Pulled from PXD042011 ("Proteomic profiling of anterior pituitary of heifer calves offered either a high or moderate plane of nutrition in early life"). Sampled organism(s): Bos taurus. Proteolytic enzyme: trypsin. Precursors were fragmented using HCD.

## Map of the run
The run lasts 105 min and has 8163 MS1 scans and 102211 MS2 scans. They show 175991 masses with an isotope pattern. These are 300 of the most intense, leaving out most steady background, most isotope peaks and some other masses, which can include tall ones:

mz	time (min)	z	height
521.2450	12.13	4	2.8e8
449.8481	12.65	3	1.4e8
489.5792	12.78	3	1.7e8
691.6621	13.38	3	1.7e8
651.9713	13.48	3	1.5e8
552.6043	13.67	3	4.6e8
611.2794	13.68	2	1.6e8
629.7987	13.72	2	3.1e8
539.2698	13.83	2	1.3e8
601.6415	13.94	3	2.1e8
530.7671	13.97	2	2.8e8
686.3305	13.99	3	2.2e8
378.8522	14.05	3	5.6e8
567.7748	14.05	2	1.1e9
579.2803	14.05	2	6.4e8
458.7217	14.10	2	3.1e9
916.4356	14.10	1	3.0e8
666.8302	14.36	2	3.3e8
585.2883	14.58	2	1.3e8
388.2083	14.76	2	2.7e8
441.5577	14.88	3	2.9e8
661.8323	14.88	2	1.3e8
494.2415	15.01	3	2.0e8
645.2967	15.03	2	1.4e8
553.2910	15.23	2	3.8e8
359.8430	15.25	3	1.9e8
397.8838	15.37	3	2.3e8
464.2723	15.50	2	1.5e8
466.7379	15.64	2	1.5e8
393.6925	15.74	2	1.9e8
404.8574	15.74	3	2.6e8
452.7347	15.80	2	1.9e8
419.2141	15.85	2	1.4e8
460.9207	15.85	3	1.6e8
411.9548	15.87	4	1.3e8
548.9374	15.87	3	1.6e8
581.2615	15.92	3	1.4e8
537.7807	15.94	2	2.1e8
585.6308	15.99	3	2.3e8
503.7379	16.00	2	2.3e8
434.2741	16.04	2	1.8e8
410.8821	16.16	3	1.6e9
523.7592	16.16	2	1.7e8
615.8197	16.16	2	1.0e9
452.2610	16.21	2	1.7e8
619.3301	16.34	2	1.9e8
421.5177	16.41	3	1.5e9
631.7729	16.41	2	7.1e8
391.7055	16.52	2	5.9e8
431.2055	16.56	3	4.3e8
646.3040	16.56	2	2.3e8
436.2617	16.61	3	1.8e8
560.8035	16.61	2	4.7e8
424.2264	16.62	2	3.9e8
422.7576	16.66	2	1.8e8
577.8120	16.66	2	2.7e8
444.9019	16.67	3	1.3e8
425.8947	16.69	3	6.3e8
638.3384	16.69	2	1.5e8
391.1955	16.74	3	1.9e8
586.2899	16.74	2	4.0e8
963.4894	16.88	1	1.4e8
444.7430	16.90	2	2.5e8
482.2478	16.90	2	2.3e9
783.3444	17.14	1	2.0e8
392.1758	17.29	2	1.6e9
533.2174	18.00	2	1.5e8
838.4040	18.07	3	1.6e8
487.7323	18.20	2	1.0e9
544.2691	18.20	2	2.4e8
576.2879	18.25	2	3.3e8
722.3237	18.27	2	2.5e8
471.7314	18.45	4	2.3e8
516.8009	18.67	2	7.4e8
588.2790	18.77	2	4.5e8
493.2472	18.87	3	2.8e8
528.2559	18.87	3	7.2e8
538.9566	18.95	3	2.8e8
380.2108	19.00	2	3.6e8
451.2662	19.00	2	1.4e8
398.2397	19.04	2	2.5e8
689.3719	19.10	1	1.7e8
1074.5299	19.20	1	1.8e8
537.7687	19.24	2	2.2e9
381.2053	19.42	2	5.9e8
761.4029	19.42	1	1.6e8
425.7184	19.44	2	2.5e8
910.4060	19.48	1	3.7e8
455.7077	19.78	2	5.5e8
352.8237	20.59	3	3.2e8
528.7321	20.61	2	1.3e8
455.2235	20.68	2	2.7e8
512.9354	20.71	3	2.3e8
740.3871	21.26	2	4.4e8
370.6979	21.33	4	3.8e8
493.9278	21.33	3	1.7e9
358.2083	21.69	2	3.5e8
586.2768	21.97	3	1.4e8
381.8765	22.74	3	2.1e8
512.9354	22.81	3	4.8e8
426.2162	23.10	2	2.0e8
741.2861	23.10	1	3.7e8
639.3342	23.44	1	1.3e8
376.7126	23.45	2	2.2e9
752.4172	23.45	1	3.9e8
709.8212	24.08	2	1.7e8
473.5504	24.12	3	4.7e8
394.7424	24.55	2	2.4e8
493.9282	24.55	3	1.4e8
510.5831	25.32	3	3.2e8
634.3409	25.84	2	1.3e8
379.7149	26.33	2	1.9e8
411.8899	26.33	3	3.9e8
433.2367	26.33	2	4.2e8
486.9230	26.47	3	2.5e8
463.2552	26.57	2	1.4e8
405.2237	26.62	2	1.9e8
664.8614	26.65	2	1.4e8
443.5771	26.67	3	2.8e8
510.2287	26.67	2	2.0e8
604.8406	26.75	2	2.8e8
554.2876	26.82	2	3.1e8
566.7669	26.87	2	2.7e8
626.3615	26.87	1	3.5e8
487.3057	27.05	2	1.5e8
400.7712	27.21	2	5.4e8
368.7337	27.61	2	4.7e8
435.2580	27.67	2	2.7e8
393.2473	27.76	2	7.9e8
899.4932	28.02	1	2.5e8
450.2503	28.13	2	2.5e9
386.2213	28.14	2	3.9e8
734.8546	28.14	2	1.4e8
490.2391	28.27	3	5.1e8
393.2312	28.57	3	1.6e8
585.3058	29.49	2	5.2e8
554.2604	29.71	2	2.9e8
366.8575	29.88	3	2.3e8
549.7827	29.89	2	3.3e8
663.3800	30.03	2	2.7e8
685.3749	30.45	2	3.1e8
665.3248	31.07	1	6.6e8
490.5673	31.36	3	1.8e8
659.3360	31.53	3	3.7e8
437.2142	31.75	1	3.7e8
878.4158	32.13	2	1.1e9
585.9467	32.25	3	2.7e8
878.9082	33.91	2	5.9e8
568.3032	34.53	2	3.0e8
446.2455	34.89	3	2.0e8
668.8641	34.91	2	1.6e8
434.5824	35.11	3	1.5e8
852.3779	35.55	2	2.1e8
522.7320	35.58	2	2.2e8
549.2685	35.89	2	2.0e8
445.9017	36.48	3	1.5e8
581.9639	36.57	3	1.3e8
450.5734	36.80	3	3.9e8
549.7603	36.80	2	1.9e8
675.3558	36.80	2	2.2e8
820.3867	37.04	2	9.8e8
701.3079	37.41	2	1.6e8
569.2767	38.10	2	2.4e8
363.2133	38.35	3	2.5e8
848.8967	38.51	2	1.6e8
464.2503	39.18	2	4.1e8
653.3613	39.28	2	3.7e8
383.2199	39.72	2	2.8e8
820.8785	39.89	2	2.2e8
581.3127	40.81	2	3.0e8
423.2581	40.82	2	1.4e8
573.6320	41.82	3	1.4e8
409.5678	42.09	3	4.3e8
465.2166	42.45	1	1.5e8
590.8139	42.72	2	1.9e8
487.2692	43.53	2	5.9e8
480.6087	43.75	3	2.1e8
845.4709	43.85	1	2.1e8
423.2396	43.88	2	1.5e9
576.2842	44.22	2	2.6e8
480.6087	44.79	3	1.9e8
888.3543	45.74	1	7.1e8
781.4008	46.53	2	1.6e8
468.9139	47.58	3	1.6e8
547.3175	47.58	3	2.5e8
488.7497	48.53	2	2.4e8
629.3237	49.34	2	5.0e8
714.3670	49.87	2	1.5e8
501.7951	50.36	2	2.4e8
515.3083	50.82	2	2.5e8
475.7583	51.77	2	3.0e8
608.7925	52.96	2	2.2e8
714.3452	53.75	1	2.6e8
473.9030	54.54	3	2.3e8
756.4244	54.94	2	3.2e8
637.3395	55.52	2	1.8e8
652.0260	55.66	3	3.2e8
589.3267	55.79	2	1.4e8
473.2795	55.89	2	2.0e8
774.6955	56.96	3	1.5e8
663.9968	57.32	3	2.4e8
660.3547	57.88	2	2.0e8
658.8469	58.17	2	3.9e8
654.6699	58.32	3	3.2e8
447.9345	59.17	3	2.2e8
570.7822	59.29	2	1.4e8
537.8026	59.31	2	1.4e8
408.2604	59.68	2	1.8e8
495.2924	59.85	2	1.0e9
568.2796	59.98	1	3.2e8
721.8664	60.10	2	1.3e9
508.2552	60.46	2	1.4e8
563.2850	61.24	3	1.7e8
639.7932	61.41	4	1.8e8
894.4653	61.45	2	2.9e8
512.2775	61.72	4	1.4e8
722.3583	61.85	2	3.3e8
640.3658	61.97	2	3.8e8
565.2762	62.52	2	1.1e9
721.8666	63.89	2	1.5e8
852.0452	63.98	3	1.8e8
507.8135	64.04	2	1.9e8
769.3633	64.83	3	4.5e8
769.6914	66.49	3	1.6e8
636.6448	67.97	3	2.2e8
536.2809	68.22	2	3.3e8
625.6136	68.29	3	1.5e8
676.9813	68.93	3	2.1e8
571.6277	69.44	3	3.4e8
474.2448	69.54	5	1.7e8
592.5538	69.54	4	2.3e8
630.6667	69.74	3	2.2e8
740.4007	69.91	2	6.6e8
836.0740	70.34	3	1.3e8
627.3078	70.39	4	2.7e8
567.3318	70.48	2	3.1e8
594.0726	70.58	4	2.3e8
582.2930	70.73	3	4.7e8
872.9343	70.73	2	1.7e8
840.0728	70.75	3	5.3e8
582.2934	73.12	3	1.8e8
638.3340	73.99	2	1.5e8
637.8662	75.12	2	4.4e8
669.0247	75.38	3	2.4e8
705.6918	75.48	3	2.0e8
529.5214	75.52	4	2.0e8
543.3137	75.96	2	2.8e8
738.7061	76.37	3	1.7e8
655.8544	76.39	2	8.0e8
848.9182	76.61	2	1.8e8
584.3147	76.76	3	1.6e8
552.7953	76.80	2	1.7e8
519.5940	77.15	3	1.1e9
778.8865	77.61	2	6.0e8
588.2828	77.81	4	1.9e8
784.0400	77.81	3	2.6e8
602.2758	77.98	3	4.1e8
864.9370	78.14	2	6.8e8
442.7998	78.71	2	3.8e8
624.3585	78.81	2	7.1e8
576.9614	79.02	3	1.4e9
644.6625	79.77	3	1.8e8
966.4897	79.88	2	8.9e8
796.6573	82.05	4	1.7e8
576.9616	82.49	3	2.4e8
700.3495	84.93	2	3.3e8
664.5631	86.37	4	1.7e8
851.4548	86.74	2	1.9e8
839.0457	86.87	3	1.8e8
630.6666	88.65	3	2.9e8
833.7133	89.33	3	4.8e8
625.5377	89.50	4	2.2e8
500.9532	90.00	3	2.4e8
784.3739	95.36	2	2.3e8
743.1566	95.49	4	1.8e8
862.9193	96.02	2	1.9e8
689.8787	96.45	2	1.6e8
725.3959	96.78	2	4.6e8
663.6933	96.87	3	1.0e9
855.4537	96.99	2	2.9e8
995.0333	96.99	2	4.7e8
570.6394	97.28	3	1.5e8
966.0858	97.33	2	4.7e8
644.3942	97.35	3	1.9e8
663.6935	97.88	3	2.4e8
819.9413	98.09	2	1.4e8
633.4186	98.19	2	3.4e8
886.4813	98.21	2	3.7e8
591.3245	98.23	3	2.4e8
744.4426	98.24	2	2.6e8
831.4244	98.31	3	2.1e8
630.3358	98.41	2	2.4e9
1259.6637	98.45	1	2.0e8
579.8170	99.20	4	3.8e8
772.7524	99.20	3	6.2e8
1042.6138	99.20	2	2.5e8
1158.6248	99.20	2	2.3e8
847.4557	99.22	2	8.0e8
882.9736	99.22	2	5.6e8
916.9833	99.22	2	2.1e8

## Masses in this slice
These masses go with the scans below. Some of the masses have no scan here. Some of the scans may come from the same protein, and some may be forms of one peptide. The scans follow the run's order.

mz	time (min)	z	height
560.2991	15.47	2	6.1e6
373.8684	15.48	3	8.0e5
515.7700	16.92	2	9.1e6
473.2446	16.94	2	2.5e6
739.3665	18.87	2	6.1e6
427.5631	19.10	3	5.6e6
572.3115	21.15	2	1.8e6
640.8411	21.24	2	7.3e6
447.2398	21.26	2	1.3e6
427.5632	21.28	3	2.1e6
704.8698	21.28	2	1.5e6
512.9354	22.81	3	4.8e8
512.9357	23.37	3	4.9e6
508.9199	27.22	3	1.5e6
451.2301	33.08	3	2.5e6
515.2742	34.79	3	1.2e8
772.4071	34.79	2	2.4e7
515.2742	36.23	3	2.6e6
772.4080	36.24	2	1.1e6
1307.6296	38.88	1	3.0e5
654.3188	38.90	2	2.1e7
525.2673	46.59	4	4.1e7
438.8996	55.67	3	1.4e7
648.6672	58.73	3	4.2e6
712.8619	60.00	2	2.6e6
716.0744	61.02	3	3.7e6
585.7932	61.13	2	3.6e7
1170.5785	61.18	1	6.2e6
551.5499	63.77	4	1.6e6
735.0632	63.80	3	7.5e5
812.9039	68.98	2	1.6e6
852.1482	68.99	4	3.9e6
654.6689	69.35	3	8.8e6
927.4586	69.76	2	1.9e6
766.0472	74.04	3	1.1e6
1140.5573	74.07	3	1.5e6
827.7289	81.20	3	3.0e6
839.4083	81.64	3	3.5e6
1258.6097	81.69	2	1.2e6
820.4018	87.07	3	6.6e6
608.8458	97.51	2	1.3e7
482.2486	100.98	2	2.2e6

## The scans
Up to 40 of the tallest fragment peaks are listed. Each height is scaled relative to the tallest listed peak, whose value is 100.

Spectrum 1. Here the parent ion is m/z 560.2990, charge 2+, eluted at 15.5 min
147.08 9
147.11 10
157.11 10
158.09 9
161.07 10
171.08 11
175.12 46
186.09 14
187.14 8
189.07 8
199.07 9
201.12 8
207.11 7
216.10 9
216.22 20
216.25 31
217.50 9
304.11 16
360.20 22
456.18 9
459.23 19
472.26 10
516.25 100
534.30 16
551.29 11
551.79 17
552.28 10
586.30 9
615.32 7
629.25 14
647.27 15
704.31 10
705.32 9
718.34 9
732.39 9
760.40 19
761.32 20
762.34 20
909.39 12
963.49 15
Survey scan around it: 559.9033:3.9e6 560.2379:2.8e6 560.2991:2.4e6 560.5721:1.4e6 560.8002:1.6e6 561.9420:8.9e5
Match: RTYIPEGQR [98%]
Peak annotations: {"157.11": "y1-H2O", "158.09": "y1-NH3", "175.12": "y1", "360.20": "y3", "534.30": "b4", "551.29": "precursor-H2O++", "551.79": "precursor-NH3++", "586.30": "y5", "760.40": "b6", "963.49": "y8"}

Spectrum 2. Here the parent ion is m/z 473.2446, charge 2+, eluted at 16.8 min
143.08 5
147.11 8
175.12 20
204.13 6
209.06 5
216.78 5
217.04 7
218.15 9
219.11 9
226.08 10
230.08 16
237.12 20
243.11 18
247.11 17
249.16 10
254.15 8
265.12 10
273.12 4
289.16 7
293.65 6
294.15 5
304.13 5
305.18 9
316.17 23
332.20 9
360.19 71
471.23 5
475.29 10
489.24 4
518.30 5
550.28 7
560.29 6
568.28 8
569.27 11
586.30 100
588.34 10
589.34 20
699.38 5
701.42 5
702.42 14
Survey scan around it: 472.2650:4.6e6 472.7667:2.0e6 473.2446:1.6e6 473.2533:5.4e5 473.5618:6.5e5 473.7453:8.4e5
Match: T[-18.0106]YIPEGQR [90%]
Peak annotations: {"175.12": "y1", "219.11": "a2", "247.11": "b2", "293.65": "y5++", "332.20": "a3", "360.19": "b3", "471.23": "y4-H2O", "489.24": "y4", "568.28": "b5-H2O", "569.27": "y5-NH3", "699.38": "y6"}

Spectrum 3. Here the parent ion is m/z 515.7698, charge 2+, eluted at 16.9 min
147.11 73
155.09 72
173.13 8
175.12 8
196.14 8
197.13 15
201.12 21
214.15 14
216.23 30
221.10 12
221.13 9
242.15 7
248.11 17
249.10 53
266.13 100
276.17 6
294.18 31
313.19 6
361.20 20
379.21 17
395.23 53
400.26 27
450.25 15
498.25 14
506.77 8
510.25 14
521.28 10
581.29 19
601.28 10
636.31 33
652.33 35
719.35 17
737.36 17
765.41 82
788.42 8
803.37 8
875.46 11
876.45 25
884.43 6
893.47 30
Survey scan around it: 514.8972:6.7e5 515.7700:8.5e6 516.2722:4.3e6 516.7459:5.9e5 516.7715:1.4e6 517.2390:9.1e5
Match: HQLAADTFK [99%]
Peak annotations: {"147.11": "y1", "214.15": "internal-QL-CO", "242.15": "internal-QL", "248.11": "b2-H2O", "249.10": "b2-NH3", "266.13": "b2", "276.17": "y2-H2O", "294.18": "y2", "313.19": "internal-QLA", "361.20": "b3-H2O", "379.21": "b3", "395.23": "y3", "450.25": "b4", "510.25": "y4", "521.28": "b5", "581.29": "y5", "636.31": "b6", "652.33": "y6", "719.35": "b7-H2O", "737.36": "b7", "765.41": "y7", "875.46": "y8-H2O", "876.45": "y8-NH3", "884.43": "b8", "893.47": "y8"}

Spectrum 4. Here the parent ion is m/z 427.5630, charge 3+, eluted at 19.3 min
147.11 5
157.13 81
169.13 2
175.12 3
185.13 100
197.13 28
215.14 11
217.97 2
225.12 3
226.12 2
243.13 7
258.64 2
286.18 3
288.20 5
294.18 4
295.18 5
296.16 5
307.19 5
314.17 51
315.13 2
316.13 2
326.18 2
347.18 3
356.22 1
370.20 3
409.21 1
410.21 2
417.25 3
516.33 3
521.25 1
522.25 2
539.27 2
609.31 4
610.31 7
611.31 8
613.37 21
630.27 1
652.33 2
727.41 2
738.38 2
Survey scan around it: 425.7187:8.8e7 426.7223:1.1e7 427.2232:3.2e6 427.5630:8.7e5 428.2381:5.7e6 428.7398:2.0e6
Against scan 3, the neutral mass is about 250.14 Da heavier. The peaks in common include that scan's y1, y2 and y6.
Match: HLHQLAADTFK [60%]
Peak annotations: {"147.11": "y1", "258.64": "b4++", "294.18": "y2", "370.20": "b3-H2O", "652.33": "y6"}

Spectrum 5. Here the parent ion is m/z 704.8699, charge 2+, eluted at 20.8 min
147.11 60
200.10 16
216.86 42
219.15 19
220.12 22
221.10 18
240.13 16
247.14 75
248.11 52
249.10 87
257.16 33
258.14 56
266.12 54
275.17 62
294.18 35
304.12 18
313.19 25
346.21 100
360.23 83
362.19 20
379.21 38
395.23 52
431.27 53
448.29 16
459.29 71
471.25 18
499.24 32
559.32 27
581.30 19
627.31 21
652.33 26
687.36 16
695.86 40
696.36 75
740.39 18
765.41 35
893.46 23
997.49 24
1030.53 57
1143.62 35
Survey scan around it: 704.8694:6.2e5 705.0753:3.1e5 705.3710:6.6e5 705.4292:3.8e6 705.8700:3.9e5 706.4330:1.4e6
Compared with scan 3, the neutral mass is about 378.20 Da heavier. The peaks in common include that scan's y1, y2, y3, y5, y6, y7 and y8.
Match: QHLHQLAADTFK [99%]
Peak annotations: {"147.11": "y1", "248.11": "b2-H2O", "249.10": "b2-NH3", "266.12": "b2", "294.18": "y2", "313.19": "internal-QLA", "362.19": "b3-NH3", "379.21": "b3", "395.23": "y3", "499.24": "b4-NH3", "581.30": "y5", "627.31": "b5-NH3", "652.33": "y6", "695.86": "precursor-H2O++", "696.36": "precursor-NH3++", "740.39": "b6-NH3", "765.41": "y7", "893.46": "y8", "997.49": "b9-NH3", "1030.53": "y9", "1143.62": "y10"}

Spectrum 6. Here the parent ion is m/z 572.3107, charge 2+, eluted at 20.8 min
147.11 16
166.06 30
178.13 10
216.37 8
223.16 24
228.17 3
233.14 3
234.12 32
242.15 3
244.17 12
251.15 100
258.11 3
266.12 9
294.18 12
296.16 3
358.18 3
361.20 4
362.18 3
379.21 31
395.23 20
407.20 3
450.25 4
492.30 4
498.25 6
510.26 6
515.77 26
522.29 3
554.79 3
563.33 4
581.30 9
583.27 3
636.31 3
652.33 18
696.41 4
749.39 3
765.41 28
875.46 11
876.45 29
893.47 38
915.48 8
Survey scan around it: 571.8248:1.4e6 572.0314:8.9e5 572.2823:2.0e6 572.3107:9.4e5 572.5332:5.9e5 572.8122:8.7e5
Relative to scan 3, this peptide measures about 113.08 Da heavier. Shared peaks include scan 3's y1, y2, y3, y4, y5, y6, y7 and y8. Moved by the same mass: scan 3's b2 to 379.21 (b3 here), b4 to 563.33 (b5 here), b6 to 749.39 (b7 here).
Match: LHQLAADTFK [99%]
Peak annotations: {"147.11": "y1", "223.16": "a2", "233.14": "b2-H2O", "242.15": "internal-QL", "251.15": "b2", "258.11": "internal-AAD", "266.12": "internal-HQ", "294.18": "y2", "361.20": "b3-H2O", "362.18": "b3-NH3", "379.21": "b3", "395.23": "y3", "450.25": "internal-HQLA", "510.26": "y4", "515.77": "y9++", "563.33": "b5", "581.30": "y5", "652.33": "y6", "749.39": "b7", "765.41": "y7", "875.46": "y8-H2O", "876.45": "y8-NH3", "893.47": "y8"}

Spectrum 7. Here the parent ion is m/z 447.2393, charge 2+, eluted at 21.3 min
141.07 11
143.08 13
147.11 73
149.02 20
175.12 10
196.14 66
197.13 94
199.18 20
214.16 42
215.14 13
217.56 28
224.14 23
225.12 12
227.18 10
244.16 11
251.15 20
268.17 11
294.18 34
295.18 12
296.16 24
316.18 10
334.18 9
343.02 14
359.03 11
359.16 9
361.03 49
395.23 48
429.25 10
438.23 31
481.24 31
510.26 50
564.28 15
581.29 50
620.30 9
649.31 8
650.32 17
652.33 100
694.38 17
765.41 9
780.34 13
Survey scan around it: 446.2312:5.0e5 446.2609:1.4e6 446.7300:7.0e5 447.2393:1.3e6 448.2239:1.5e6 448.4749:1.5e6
Against scan 3, the neutral mass is about 137.06 Da lighter. Shared peaks include scan 3's y1, y2, y3, y4, y5, y6 and y7.
Match: QLAADTFK [99%]
Peak annotations: {"143.08": "internal-AA", "147.11": "y1", "214.16": "a2", "224.14": "b2-H2O", "225.12": "b2-NH3", "294.18": "y2", "295.18": "b3-H2O", "296.16": "b3-NH3", "359.16": "internal-AADT", "395.23": "y3", "438.23": "precursor-H2O++", "481.24": "b5-H2O", "510.26": "y4", "581.29": "y5", "652.33": "y6", "765.41": "y7"}

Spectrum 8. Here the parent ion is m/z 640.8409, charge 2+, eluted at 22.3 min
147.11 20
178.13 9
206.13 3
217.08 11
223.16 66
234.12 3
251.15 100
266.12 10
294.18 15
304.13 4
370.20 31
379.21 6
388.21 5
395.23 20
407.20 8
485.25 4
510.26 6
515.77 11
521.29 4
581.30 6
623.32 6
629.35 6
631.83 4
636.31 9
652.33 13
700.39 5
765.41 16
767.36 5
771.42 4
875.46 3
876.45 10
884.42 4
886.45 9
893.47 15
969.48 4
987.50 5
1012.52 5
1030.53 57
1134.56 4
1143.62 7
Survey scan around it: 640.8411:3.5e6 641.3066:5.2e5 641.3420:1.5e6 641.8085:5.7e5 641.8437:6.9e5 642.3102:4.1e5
Compared with scan 5, the neutral mass is about 128.06 Da lighter. Shared peaks include scan 5's y2, y3, y5, y6, y7, y8, y9 and y10. Moved by the same mass: that scan's b3 to 251.15 (b2 here).
Match: HLHQLAADTFK [99%]
Peak annotations: {"147.11": "y1", "217.08": "internal-DT", "223.16": "a2", "251.15": "b2", "266.12": "internal-HQ", "294.18": "y2", "370.20": "b3-H2O", "379.21": "internal-LHQ", "388.21": "b3", "395.23": "y3", "485.25": "b9-H2O++", "510.26": "y4", "515.77": "y9++", "581.30": "y5", "629.35": "b5", "631.83": "precursor-H2O++", "652.33": "y6", "700.39": "b6", "765.41": "y7", "771.42": "b7", "875.46": "y8-H2O", "876.45": "y8-NH3", "886.45": "b8", "893.47": "y8", "969.48": "b9-H2O", "987.50": "b9", "1012.52": "y9-H2O", "1030.53": "y9", "1134.56": "b10", "1143.62": "y10"}

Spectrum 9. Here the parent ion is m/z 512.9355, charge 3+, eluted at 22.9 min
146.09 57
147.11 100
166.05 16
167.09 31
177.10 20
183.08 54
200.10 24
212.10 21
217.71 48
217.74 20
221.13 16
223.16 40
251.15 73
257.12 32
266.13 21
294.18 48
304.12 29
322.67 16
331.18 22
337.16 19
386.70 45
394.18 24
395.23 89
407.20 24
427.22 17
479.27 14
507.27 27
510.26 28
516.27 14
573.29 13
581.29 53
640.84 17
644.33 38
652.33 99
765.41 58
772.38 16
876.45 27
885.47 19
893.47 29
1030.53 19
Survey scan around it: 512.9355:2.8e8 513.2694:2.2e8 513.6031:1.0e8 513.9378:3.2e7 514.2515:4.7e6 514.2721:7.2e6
Compared with scan 5, the neutral mass is about 128.06 Da heavier. Recurring here: scan 5's y1, y2, y3, y5, y6, y7, y8 and y9. Shifted by that mass: that scan's b2 to 394.18 (b3 here), b3 to 507.27 (b4 here).
Match: [+57.0215]-AQHLHQLAADTFK [70%]
Peak annotations: {"147.11": "y1", "223.16": "internal-HL-CO", "251.15": "internal-HL", "257.12": "b2", "266.13": "internal-QH", "294.18": "y2", "322.67": "b5++", "386.70": "b6++", "394.18": "b3", "395.23": "y3", "507.27": "b4", "510.26": "y4", "516.27": "internal-QHLH", "581.29": "y5", "640.84": "y11++", "644.33": "b5", "652.33": "y6", "765.41": "y7", "772.38": "b6", "876.45": "y8-NH3", "885.47": "b7", "893.47": "y8", "1030.53": "y9"}

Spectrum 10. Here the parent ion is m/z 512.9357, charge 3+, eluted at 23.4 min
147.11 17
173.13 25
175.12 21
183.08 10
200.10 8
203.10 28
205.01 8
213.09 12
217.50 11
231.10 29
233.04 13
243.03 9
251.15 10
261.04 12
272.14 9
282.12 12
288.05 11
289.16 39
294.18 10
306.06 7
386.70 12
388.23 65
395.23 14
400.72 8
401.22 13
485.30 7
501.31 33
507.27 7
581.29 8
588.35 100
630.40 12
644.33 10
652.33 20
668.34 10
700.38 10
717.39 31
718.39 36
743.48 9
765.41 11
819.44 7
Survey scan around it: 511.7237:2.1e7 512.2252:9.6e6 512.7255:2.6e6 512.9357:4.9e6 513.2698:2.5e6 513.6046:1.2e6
Against scan 5, the neutral mass is about 128.06 Da heavier. Recurring here: that scan's y1, y2, y3, y5, y6 and y7. Moved by the same mass: scan 5's b3 to 507.27 (b4 here).
Match: AQH[+57.0215]LHQLAADTFK [55%] / AQHLH[+57.0215]QLAADTFK [10%] / [+57.0215]-AQHLHQLAADTFK [5%]
These differ only in where the modification sits.
Peak annotations for the leading candidate: {"147.11": "y1", "183.08": "b2-NH3", "200.10": "b2", "294.18": "y2", "386.70": "b6++", "395.23": "y3", "507.27": "b4", "581.29": "y5", "644.33": "b5", "652.33": "y6", "765.41": "y7"}

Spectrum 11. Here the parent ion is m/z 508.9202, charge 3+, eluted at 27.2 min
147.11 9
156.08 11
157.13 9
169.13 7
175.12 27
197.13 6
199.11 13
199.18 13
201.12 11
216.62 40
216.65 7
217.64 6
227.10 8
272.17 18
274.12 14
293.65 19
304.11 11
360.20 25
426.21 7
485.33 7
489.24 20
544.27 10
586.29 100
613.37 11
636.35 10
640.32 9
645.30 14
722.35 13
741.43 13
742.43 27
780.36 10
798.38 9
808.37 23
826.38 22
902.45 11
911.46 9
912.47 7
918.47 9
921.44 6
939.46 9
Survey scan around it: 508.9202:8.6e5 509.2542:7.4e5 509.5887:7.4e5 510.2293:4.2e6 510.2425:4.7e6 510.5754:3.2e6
Compared with scan 1, this peptide measures about 405.16 Da heavier. Recurring here: scan 1's y1, y3 and y5. Moved by the same mass: scan 1's b4 to 939.46 (b7 here).
Match: EFERTYIPEGQR [90%]
Peak annotations: {"175.12": "y1", "199.11": "internal-PE-CO", "227.10": "internal-PE", "293.65": "y5++", "360.20": "y3", "489.24": "y4", "586.29": "y5", "645.30": "b5-H2O", "798.38": "a6", "808.37": "b6-H2O", "826.38": "b6", "911.46": "a7", "921.44": "b7-H2O", "939.46": "b7"}

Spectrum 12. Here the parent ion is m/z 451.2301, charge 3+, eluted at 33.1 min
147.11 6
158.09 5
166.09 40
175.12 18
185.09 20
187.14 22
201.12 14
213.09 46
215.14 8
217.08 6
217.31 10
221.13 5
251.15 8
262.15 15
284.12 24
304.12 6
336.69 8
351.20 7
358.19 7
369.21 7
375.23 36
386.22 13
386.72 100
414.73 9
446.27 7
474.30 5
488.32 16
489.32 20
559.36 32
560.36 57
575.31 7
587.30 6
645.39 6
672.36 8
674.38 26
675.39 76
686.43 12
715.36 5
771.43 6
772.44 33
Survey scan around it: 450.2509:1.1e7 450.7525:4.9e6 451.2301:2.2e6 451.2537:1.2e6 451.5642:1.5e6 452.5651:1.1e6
Match: AQHLHQLAADTF [75%]
Peak annotations: {"166.09": "y1", "358.19": "b6++", "414.73": "b7++", "587.30": "b5", "715.36": "b6"}

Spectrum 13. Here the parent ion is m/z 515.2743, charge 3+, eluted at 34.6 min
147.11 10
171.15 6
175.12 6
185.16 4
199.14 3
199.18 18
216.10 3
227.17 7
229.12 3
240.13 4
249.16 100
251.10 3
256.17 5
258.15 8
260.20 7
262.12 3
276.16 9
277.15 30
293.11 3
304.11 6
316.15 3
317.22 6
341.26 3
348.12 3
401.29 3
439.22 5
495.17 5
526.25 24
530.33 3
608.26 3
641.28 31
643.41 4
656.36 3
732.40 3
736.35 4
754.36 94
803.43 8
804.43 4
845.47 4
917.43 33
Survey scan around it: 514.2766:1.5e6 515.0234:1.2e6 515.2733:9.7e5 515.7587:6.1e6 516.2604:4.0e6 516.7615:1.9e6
Match: NEAQQKSDLELLR [90%]
Peak annotations: {"175.12": "y1", "216.10": "a2", "401.29": "y3", "530.33": "y4", "643.41": "y5", "845.47": "y7"}

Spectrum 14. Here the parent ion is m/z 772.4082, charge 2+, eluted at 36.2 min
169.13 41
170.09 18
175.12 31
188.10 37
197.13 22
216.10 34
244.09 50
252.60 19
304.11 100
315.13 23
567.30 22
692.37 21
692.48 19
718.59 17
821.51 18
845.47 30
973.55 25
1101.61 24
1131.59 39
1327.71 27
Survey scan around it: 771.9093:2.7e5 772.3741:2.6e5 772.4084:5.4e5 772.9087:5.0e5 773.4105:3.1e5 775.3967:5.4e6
Match: NEAQQKSDLELLR [99%]
Peak annotations: {"175.12": "y1", "216.10": "a2", "244.09": "b2", "315.13": "b3", "845.47": "y7", "973.55": "y8", "1101.61": "y9"}

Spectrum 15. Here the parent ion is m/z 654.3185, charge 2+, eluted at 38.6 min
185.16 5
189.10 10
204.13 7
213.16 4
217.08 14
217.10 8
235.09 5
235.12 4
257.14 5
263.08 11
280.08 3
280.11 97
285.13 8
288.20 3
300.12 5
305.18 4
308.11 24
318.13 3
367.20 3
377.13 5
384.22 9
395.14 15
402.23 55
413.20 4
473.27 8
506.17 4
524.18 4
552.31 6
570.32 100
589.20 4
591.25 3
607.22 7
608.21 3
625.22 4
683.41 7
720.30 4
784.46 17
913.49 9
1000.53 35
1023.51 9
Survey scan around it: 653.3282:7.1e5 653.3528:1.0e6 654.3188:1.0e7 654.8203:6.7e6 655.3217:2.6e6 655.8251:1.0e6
Match: C[+57.0215]FSETIPAPTGK [99%]
Peak annotations: {"204.13": "y2", "217.08": "internal-SE", "280.11": "a2", "300.12": "internal-SET-H2O", "305.18": "y3", "308.11": "b2", "318.13": "internal-SET", "377.13": "b3-H2O", "384.22": "y4-H2O", "395.14": "b3", "402.23": "y4", "473.27": "y5", "506.17": "b4-H2O", "524.18": "b4", "552.31": "y6-H2O", "570.32": "y6", "607.22": "b5-H2O", "625.22": "b5", "683.41": "y7", "720.30": "b6-H2O", "784.46": "y8", "913.49": "y9", "1000.53": "y10"}

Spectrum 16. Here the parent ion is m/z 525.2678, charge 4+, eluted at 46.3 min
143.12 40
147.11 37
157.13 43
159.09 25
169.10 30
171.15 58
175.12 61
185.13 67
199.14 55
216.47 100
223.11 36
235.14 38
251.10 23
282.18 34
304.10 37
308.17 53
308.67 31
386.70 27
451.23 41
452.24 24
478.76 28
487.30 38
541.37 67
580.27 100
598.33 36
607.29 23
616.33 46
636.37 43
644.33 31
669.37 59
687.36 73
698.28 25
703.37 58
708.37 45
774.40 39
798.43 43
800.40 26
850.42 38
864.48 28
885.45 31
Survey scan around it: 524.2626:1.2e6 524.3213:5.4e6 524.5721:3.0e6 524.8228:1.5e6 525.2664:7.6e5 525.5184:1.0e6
Match: [+57.0215]-AQHLHQLAADTFKEFER [25%] / AQHLH[+57.0215]QLAADTFKEFER [20%] / AQH[+57.0215]LHQLAADTFKEFER [20%]
These differ only in where the modification sits.
Peak annotations for the leading candidate: {"175.12": "y1", "386.70": "b6++", "451.23": "y3", "478.76": "b8++", "580.27": "y4", "607.29": "y10++", "616.33": "a5", "644.33": "b5", "708.37": "y5"}

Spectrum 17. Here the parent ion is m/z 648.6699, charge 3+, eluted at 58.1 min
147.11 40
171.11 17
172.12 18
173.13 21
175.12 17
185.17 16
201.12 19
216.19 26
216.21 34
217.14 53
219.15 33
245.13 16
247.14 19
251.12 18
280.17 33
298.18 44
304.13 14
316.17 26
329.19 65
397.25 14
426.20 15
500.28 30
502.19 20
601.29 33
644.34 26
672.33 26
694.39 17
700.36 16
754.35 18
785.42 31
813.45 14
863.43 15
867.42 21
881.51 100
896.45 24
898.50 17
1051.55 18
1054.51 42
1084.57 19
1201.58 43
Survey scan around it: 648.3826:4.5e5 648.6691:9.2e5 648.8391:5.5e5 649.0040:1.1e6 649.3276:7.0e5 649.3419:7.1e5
Match: VFTNS[-18.0106]LVFGTSDRVYEK [20%] / VFT[-18.0106]NSLVFGTSDRVYEK [15%]
These differ only in where the modification sits.
Peak annotations for the leading candidate: {"147.11": "y1", "219.15": "a2", "247.14": "b2", "601.29": "y10++", "644.34": "b6", "694.39": "y5", "896.45": "y7", "1054.51": "y9", "1201.58": "y10"}

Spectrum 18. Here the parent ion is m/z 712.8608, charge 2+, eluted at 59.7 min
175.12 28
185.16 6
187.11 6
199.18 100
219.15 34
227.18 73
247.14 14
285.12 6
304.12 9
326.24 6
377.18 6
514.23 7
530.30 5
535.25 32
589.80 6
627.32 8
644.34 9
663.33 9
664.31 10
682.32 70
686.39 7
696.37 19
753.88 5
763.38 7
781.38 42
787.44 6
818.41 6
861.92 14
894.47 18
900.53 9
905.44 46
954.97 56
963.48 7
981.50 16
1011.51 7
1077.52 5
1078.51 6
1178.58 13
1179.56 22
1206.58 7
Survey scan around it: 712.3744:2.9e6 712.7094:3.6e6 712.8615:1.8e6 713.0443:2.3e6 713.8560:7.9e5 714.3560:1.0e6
Match: VFT[-18.0106]NSLVFGTSDR [85%]
Peak annotations: {"175.12": "y1", "219.15": "a2", "247.14": "b2", "285.12": "internal-T[-18.0106]NS", "304.12": "internal-TSD", "377.18": "y3", "514.23": "b5-NH3", "535.25": "y5", "589.80": "y11++", "627.32": "b6-NH3", "644.34": "b6", "663.33": "y12++", "664.31": "y6-H2O", "682.32": "y6", "763.38": "y7-H2O", "781.38": "y7", "894.47": "y8", "963.48": "y9-H2O", "981.50": "y9", "1078.51": "y10-NH3", "1178.58": "y11"}

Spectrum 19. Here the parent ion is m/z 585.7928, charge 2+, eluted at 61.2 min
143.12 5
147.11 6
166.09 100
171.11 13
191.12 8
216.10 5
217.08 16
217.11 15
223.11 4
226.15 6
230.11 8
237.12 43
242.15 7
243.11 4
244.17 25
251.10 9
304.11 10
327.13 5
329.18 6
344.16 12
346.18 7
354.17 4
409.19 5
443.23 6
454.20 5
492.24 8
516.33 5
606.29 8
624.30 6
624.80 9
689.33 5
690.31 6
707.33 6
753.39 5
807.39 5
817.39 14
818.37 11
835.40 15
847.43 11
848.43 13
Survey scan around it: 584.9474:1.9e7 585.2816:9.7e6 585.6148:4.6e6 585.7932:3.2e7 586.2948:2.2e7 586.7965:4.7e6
Match: YSIQNTQVAF [99%]
Peak annotations: {"143.12": "internal-VA-CO", "166.09": "y1", "171.11": "internal-VA", "216.10": "internal-NT", "223.11": "a2", "230.11": "internal-TQ", "237.12": "y2", "242.15": "internal-IQ", "243.11": "internal-QN", "251.10": "b2", "329.18": "internal-SIQ", "344.16": "internal-QNT", "346.18": "b3-H2O", "443.23": "internal-SIQN", "492.24": "b4", "606.29": "b5", "689.33": "b6-H2O", "690.31": "b6-NH3", "707.33": "b6", "807.39": "y7", "817.39": "b7-H2O", "818.37": "b7-NH3", "835.40": "b7"}

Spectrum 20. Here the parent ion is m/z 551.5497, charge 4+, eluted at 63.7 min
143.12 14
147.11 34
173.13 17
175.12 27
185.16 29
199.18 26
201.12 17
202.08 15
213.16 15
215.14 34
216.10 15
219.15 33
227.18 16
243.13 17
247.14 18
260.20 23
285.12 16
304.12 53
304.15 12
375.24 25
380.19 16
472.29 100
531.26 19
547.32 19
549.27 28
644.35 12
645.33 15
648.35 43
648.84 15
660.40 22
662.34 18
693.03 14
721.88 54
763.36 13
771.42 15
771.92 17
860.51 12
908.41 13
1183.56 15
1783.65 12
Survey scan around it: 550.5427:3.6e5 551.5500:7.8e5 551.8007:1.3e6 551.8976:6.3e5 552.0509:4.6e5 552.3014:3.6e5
Match: VFTNSLVFGTSDRVYEKLK [90%]
Peak annotations: {"147.11": "y1", "219.15": "a2", "247.14": "b2", "260.20": "y2", "304.12": "internal-TSD", "531.26": "b5-H2O", "549.27": "b5", "644.35": "b6-H2O", "648.35": "y11++", "662.34": "b6", "721.88": "y12++", "771.42": "y13++", "771.92": "y13++ iso1"}

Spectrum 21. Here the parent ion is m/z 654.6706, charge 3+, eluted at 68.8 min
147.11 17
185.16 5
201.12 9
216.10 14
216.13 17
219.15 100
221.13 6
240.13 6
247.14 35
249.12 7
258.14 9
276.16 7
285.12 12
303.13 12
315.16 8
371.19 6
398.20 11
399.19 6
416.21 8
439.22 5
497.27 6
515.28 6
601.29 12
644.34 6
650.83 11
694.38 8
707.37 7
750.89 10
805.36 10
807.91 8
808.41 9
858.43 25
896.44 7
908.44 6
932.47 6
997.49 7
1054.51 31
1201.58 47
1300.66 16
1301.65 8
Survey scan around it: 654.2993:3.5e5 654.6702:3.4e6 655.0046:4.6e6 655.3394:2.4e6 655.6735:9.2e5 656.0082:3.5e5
Relative to scan 20, this peptide measures about 241.18 Da lighter. Recurring here: scan 20's b2 and y1. Shifted by that mass, divided by the ion's charge: scan 20's y12++ to 601.29 (y10++ here), y13++ to 650.83 (y11++ here).
Match: VFTNSLVFGTSDRVYEK [99%]
Peak annotations: {"147.11": "y1", "201.12": "internal-SL", "216.10": "internal-TN", "219.15": "a2", "221.13": "internal-FT-CO", "247.14": "b2", "249.12": "internal-FT", "258.14": "y2-H2O", "276.16": "y2", "285.12": "internal-TNS-H2O", "303.13": "internal-TNS", "315.16": "internal-NSL", "416.21": "internal-TNSL", "439.22": "y3", "601.29": "y10++", "644.34": "b6-H2O", "650.83": "y11++", "694.38": "y5", "707.37": "y12++", "750.89": "y13++", "807.91": "y14++", "808.41": "y14++ iso1", "858.43": "y15++", "896.44": "y7", "908.44": "b16++", "997.49": "y8", "1054.51": "y9", "1201.58": "y10", "1300.66": "y11"}

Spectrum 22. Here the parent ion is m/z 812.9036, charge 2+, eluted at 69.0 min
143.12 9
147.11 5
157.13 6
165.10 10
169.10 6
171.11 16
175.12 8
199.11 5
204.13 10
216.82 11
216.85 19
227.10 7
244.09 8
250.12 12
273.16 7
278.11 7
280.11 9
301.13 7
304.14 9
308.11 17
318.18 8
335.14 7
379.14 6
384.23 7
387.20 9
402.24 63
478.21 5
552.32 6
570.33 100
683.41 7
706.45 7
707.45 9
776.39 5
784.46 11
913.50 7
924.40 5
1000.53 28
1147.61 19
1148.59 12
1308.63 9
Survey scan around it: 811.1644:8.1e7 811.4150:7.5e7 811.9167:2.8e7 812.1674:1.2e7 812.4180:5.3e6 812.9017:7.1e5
Relative to scan 15, the neutral mass is about 317.17 Da heavier. Recurring here: that scan's y2, y4, y6, y7, y8, y9 and y10.
Match: VAFC[+57.0215]FSETIPAPTGK [99%]
Peak annotations: {"143.12": "a2", "147.11": "y1", "169.10": "internal-PA", "171.11": "b2", "199.11": "internal-PT", "204.13": "y2", "280.11": "internal-FC[+57.0215]-CO", "308.11": "internal-FC[+57.0215]", "318.18": "b3", "379.14": "internal-AFC[+57.0215]", "384.23": "y4-H2O", "402.24": "y4", "478.21": "b4", "552.32": "y6-H2O", "570.33": "y6", "683.41": "y7", "784.46": "y8", "913.50": "y9", "924.40": "b8-H2O", "1000.53": "y10", "1147.61": "y11"}

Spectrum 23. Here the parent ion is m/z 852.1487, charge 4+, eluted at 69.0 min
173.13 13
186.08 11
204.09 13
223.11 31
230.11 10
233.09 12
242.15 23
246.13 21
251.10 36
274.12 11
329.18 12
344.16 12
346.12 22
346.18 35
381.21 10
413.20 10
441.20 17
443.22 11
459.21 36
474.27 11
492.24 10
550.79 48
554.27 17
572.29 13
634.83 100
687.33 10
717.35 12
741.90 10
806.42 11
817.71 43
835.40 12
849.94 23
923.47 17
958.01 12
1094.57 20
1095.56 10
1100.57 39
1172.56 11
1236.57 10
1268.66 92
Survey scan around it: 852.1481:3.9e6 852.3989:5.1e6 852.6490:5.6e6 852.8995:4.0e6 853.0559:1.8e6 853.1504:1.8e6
Match: YSIQNTQVAFC[+305.0682]FSETIPAPTGKNEAQQK [40%]
Peak annotations: {"223.11": "a2", "230.11": "internal-TQ", "233.09": "b2-H2O", "242.15": "internal-IQ", "251.10": "b2", "329.18": "internal-SIQ", "344.16": "internal-QNT", "346.18": "b3-H2O", "443.22": "y8-NH3++", "474.27": "y4", "492.24": "b4", "550.79": "y10++", "634.83": "y12++", "717.35": "y6", "741.90": "y14++", "806.42": "y15++", "835.40": "b7", "849.94": "y16++", "923.47": "y17++", "1100.57": "y10", "1236.57": "y20++", "1268.66": "y12"}

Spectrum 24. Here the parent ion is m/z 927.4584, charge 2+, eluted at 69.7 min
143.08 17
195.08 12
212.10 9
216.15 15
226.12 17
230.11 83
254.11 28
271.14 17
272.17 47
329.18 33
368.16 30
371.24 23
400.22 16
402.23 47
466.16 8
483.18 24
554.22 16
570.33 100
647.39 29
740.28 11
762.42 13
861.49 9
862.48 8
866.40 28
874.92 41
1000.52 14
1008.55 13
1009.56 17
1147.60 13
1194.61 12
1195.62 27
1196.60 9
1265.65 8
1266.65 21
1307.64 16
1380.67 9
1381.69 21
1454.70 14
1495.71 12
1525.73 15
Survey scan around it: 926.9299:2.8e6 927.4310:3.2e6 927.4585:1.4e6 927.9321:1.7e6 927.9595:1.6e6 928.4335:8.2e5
Compared with scan 22, this peptide measures about 229.11 Da heavier. Shared peaks include that scan's y4, y6, y10 and y11. Moved by the same mass: scan 22's b2 to 400.22 (b4 here).
Match: TQVAFC[+57.0215]FSETIPAPTGK [99%]
Peak annotations: {"212.10": "b2-H2O", "230.11": "b2", "329.18": "b3", "400.22": "b4", "402.23": "y4", "570.33": "y6", "1000.52": "y10", "1147.60": "y11", "1307.64": "y12", "1454.70": "y13", "1525.73": "y14"}

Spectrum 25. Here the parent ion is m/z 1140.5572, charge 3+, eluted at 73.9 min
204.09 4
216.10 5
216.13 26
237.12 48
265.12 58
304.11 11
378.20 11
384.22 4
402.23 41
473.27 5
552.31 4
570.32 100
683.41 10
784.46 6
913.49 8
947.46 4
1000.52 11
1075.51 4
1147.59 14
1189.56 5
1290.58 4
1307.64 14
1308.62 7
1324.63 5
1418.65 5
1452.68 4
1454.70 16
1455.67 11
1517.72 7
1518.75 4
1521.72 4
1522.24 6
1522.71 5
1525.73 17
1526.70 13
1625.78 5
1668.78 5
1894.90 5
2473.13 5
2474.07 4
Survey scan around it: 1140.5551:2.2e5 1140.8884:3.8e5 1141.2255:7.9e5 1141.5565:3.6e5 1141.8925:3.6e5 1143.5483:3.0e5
Match: TYIP[+15.9949]EGQRYSIQNTQVAFC[+57.0215]FSETIPAPTGK [35%]
Peak annotations: {"237.12": "a2", "265.12": "b2", "378.20": "b3", "384.22": "y4-H2O", "402.23": "y4", "473.27": "y5", "552.31": "y6-H2O", "570.32": "y6", "683.41": "y7", "784.46": "y8", "913.49": "y9", "1000.52": "y10", "1147.59": "y11", "1290.58": "y12-NH3", "1307.64": "y12", "1324.63": "b11", "1454.70": "y13", "1521.72": "y27++", "1525.73": "y14", "1894.90": "b16"}

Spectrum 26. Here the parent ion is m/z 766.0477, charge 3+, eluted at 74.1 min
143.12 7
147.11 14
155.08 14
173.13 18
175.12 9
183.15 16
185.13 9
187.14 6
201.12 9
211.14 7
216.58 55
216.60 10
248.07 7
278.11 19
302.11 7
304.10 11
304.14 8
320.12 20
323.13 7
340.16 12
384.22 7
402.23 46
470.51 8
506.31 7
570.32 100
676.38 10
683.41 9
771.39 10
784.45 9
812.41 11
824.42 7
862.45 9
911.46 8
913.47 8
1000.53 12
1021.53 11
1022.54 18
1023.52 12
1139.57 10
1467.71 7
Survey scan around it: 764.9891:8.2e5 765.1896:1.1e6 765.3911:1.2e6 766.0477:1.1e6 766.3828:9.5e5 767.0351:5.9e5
Against scan 24, the neutral mass is about 442.22 Da heavier. Shared peaks include that scan's y4, y6 and y10. Shifted by that mass: scan 24's b3 to 771.39 (b7 here).
Match: SIQNTQVAFC[+57.0215]FSETIPAPTGK [90%]
Peak annotations: {"147.11": "y1", "173.13": "a2", "183.15": "internal-IP-CO", "201.12": "b2", "211.14": "internal-IP", "384.22": "y4-H2O", "402.23": "y4", "570.32": "y6", "683.41": "y7", "771.39": "b7", "784.45": "y8", "824.42": "b8-H2O", "1000.53": "y10"}

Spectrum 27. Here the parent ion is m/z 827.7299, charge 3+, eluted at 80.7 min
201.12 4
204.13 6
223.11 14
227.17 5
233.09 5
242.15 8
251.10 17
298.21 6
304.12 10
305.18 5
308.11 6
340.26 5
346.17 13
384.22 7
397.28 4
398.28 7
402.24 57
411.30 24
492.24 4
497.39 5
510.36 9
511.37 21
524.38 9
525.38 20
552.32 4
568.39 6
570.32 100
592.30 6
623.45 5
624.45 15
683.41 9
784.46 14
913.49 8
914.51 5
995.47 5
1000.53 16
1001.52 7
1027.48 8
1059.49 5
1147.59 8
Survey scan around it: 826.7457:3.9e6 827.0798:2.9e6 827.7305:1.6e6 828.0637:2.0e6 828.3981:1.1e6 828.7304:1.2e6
Match: unknown

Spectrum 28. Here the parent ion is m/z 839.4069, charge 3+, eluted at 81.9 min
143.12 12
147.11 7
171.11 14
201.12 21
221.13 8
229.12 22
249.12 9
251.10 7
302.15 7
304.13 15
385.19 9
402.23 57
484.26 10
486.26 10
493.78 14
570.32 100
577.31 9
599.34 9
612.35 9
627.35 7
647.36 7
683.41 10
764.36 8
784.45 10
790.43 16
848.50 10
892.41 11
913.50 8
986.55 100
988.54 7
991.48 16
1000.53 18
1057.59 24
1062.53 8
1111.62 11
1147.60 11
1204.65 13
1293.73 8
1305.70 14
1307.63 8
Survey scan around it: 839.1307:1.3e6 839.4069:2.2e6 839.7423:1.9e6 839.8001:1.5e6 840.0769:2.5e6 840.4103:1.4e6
Match: [+57.0215]-YSIQNTQVAFC[+57.0215]FSETIPAPTGK [30%]
Peak annotations: {"143.12": "internal-VA-CO", "147.11": "y1", "171.11": "internal-VA", "201.12": "internal-SI", "402.23": "y4", "570.32": "y6", "683.41": "y7", "764.36": "b6", "784.45": "y8", "892.41": "b7", "913.50": "y9", "991.48": "b8", "1000.53": "y10", "1062.53": "b9", "1147.60": "y11", "1307.63": "y12"}

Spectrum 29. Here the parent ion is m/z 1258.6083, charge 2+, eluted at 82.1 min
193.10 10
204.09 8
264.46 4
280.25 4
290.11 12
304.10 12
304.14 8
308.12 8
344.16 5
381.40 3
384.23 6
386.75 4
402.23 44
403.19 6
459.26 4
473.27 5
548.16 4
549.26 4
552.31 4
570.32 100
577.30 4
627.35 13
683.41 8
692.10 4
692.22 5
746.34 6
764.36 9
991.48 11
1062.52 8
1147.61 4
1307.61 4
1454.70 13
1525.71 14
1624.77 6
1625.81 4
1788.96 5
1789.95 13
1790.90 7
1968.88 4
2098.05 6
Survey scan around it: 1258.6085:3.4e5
Compared with scan 26, the neutral mass is about 220.08 Da heavier. Recurring here: that scan's y4, y6 and y7. Shifted by that mass: that scan's b7 to 991.48 (b8 here).
Match: [+57.0215]-YSIQNTQVAFC[+57.0215]FSETIPAPTGK [70%]
Peak annotations: {"193.10": "a1", "290.11": "b2-H2O", "308.12": "b2", "344.16": "internal-QNT", "384.23": "y4-H2O", "402.23": "y4", "403.19": "b3-H2O", "473.27": "y5", "549.26": "b4", "552.31": "y6-H2O", "570.32": "y6", "683.41": "y7", "746.34": "b6-H2O", "764.36": "b6", "991.48": "b8", "1062.52": "b9", "1147.61": "y11", "1307.61": "y12", "1454.70": "y13", "1525.71": "y14", "1624.77": "y15"}

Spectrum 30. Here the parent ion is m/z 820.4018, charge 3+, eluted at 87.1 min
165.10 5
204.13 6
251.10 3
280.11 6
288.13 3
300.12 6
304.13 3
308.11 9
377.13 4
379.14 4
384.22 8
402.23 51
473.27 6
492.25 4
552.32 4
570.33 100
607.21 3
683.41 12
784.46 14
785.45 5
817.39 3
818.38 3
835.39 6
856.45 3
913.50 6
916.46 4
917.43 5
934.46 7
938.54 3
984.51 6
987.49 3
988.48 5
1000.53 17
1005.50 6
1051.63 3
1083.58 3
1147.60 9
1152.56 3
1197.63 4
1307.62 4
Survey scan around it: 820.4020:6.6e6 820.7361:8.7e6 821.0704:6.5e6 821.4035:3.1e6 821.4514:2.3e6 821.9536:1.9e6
Relative to scan 26, the neutral mass is about 163.06 Da heavier. Recurring here: scan 26's y4, y6, y7, y8 and y10. Shifted by that mass: scan 26's b7 to 934.46 (b8 here).
Match: YSIQNTQVAFC[+57.0215]FSETIPAPTGK [99%]
Peak annotations: {"204.13": "y2", "251.10": "b2", "280.11": "internal-FC[+57.0215]-CO", "308.11": "internal-FC[+57.0215]", "379.14": "internal-AFC[+57.0215]", "384.22": "y4-H2O", "402.23": "y4", "473.27": "y5", "492.25": "b4", "552.32": "y6-H2O", "570.33": "y6", "683.41": "y7", "784.46": "y8", "817.39": "b7-H2O", "835.39": "b7", "913.50": "y9", "916.46": "b8-H2O", "917.43": "b8-NH3", "934.46": "b8", "987.49": "b9-H2O", "988.48": "b9-NH3", "1000.53": "y10", "1005.50": "b9", "1147.60": "y11", "1152.56": "b10", "1307.62": "y12"}

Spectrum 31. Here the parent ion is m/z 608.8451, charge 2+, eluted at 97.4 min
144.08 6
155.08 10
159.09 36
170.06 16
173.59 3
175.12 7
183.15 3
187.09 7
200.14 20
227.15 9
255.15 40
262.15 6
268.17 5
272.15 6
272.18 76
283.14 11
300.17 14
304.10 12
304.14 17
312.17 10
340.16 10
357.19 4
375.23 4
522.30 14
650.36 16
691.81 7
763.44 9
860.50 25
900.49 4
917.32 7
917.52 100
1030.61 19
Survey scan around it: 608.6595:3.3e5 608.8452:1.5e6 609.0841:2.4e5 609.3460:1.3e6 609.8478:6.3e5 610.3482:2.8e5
Match: WLGPLQFLSR [99%]
Peak annotations: {"155.08": "internal-GP", "159.09": "immonium W", "175.12": "y1", "262.15": "y2", "268.17": "internal-LGP", "272.18": "a2", "300.17": "b2", "357.19": "b3", "375.23": "y3", "522.30": "y4", "650.36": "y5", "763.44": "y6", "860.50": "y7", "900.49": "y8-NH3", "917.52": "y8", "1030.61": "y9"}

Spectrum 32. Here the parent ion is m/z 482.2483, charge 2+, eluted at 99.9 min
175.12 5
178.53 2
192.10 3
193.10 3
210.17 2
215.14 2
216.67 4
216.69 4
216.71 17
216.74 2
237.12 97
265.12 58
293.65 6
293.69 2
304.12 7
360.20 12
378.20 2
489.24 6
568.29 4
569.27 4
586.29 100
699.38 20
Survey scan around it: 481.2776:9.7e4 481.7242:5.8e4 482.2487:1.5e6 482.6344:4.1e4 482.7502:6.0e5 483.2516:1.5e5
Compared with scan 2, this peptide measures about 18.01 Da heavier. The peaks in common include that scan's y1, y4, y5++ and y6. Moved by the same mass: scan 2's b2 to 265.12, b3 to 378.20.
Match: TYIPEGQR [99%]
Peak annotations: {"175.12": "y1", "237.12": "a2", "265.12": "b2", "293.65": "y5++", "360.20": "y3", "378.20": "b3", "489.24": "y4", "568.29": "y5-H2O", "569.27": "y5-NH3", "586.29": "y5", "699.38": "y6"}

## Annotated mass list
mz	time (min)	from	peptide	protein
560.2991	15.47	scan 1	RTYIPEGQR	GH1
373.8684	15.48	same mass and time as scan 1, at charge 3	RTYIPEGQR	GH1
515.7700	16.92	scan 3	HQLAADTFK	GH1
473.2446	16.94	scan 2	T[-18.0106]YIPEGQR	GH1
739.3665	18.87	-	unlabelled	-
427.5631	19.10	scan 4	HLHQLAADTFK (uncertain)	GH1, if the peptide is right
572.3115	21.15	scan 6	LHQLAADTFK	GH1
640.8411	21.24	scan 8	HLHQLAADTFK	GH1
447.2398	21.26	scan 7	QLAADTFK	GH1
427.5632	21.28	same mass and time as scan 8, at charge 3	HLHQLAADTFK	GH1
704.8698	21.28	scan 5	QHLHQLAADTFK	GH1
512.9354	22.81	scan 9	[+57.0215]-AQHLHQLAADTFK (uncertain)	GH1, if the peptide is right
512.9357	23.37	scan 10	AQH[+57.0215]LHQLAADTFK (uncertain)	GH1, if the peptide is right
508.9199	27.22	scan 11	EFERTYIPEGQR	GH1
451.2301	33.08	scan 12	AQHLHQLAADTF (uncertain)	GH1, if the peptide is right
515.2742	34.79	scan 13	NEAQQKSDLELLR	GH1
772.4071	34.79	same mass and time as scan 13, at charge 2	NEAQQKSDLELLR	GH1
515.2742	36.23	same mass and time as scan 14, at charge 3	NEAQQKSDLELLR	GH1
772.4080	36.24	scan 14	NEAQQKSDLELLR	GH1
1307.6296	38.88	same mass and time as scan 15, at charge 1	C[+57.0215]FSETIPAPTGK	GH1
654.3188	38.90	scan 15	C[+57.0215]FSETIPAPTGK	GH1
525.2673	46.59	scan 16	[+57.0215]-AQHLHQLAADTFKEFER (only a guess)	GH1, if the peptide is right
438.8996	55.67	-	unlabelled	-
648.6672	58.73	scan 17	VFTNS[-18.0106]LVFGTSDRVYEK (only a guess)	GH1, if the peptide is right
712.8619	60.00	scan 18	VFT[-18.0106]NSLVFGTSDR	GH1
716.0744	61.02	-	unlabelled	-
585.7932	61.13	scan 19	YSIQNTQVAF	GH1
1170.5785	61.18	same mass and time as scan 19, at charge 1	YSIQNTQVAF	GH1
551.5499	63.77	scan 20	VFTNSLVFGTSDRVYEKLK	GH1
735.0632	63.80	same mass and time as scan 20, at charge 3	VFTNSLVFGTSDRVYEKLK	GH1
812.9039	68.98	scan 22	VAFC[+57.0215]FSETIPAPTGK	GH1
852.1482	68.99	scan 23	YSIQNTQVAFC[+305.0682]FSETIPAPTGKNEAQQK (only a guess)	GH1, if the peptide is right
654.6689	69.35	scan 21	VFTNSLVFGTSDRVYEK	GH1
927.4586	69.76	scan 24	TQVAFC[+57.0215]FSETIPAPTGK	GH1
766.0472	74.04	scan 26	SIQNTQVAFC[+57.0215]FSETIPAPTGK	GH1
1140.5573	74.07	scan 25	TYIP[+15.9949]EGQRYSIQNTQVAFC[+57.0215]FSETIPAPTGK (only a guess)	GH1, if the peptide is right
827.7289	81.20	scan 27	unlabelled	-
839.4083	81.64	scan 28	[+57.0215]-YSIQNTQVAFC[+57.0215]FSETIPAPTGK (only a guess)	GH1, if the peptide is right
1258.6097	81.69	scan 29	[+57.0215]-YSIQNTQVAFC[+57.0215]FSETIPAPTGK (uncertain)	GH1, if the peptide is right
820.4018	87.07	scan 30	YSIQNTQVAFC[+57.0215]FSETIPAPTGK	GH1
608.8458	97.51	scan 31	WLGPLQFLSR	GH1
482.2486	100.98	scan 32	TYIPEGQR	GH1

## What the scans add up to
- Scans 1, 2, 3, 5, 6, 7, 8, 11, 13, 14, 15, 18, 19, 20, 21, 22, 24, 26, 30, 31 and 32: 19 peptides of Somatotropin (GH1, P01246). These scans cover residues 45-103 and 112-140 of its 217 residues. Scans 4, 9, 10, 12, 16, 17, 23, 25, 28 and 29 may belong here too.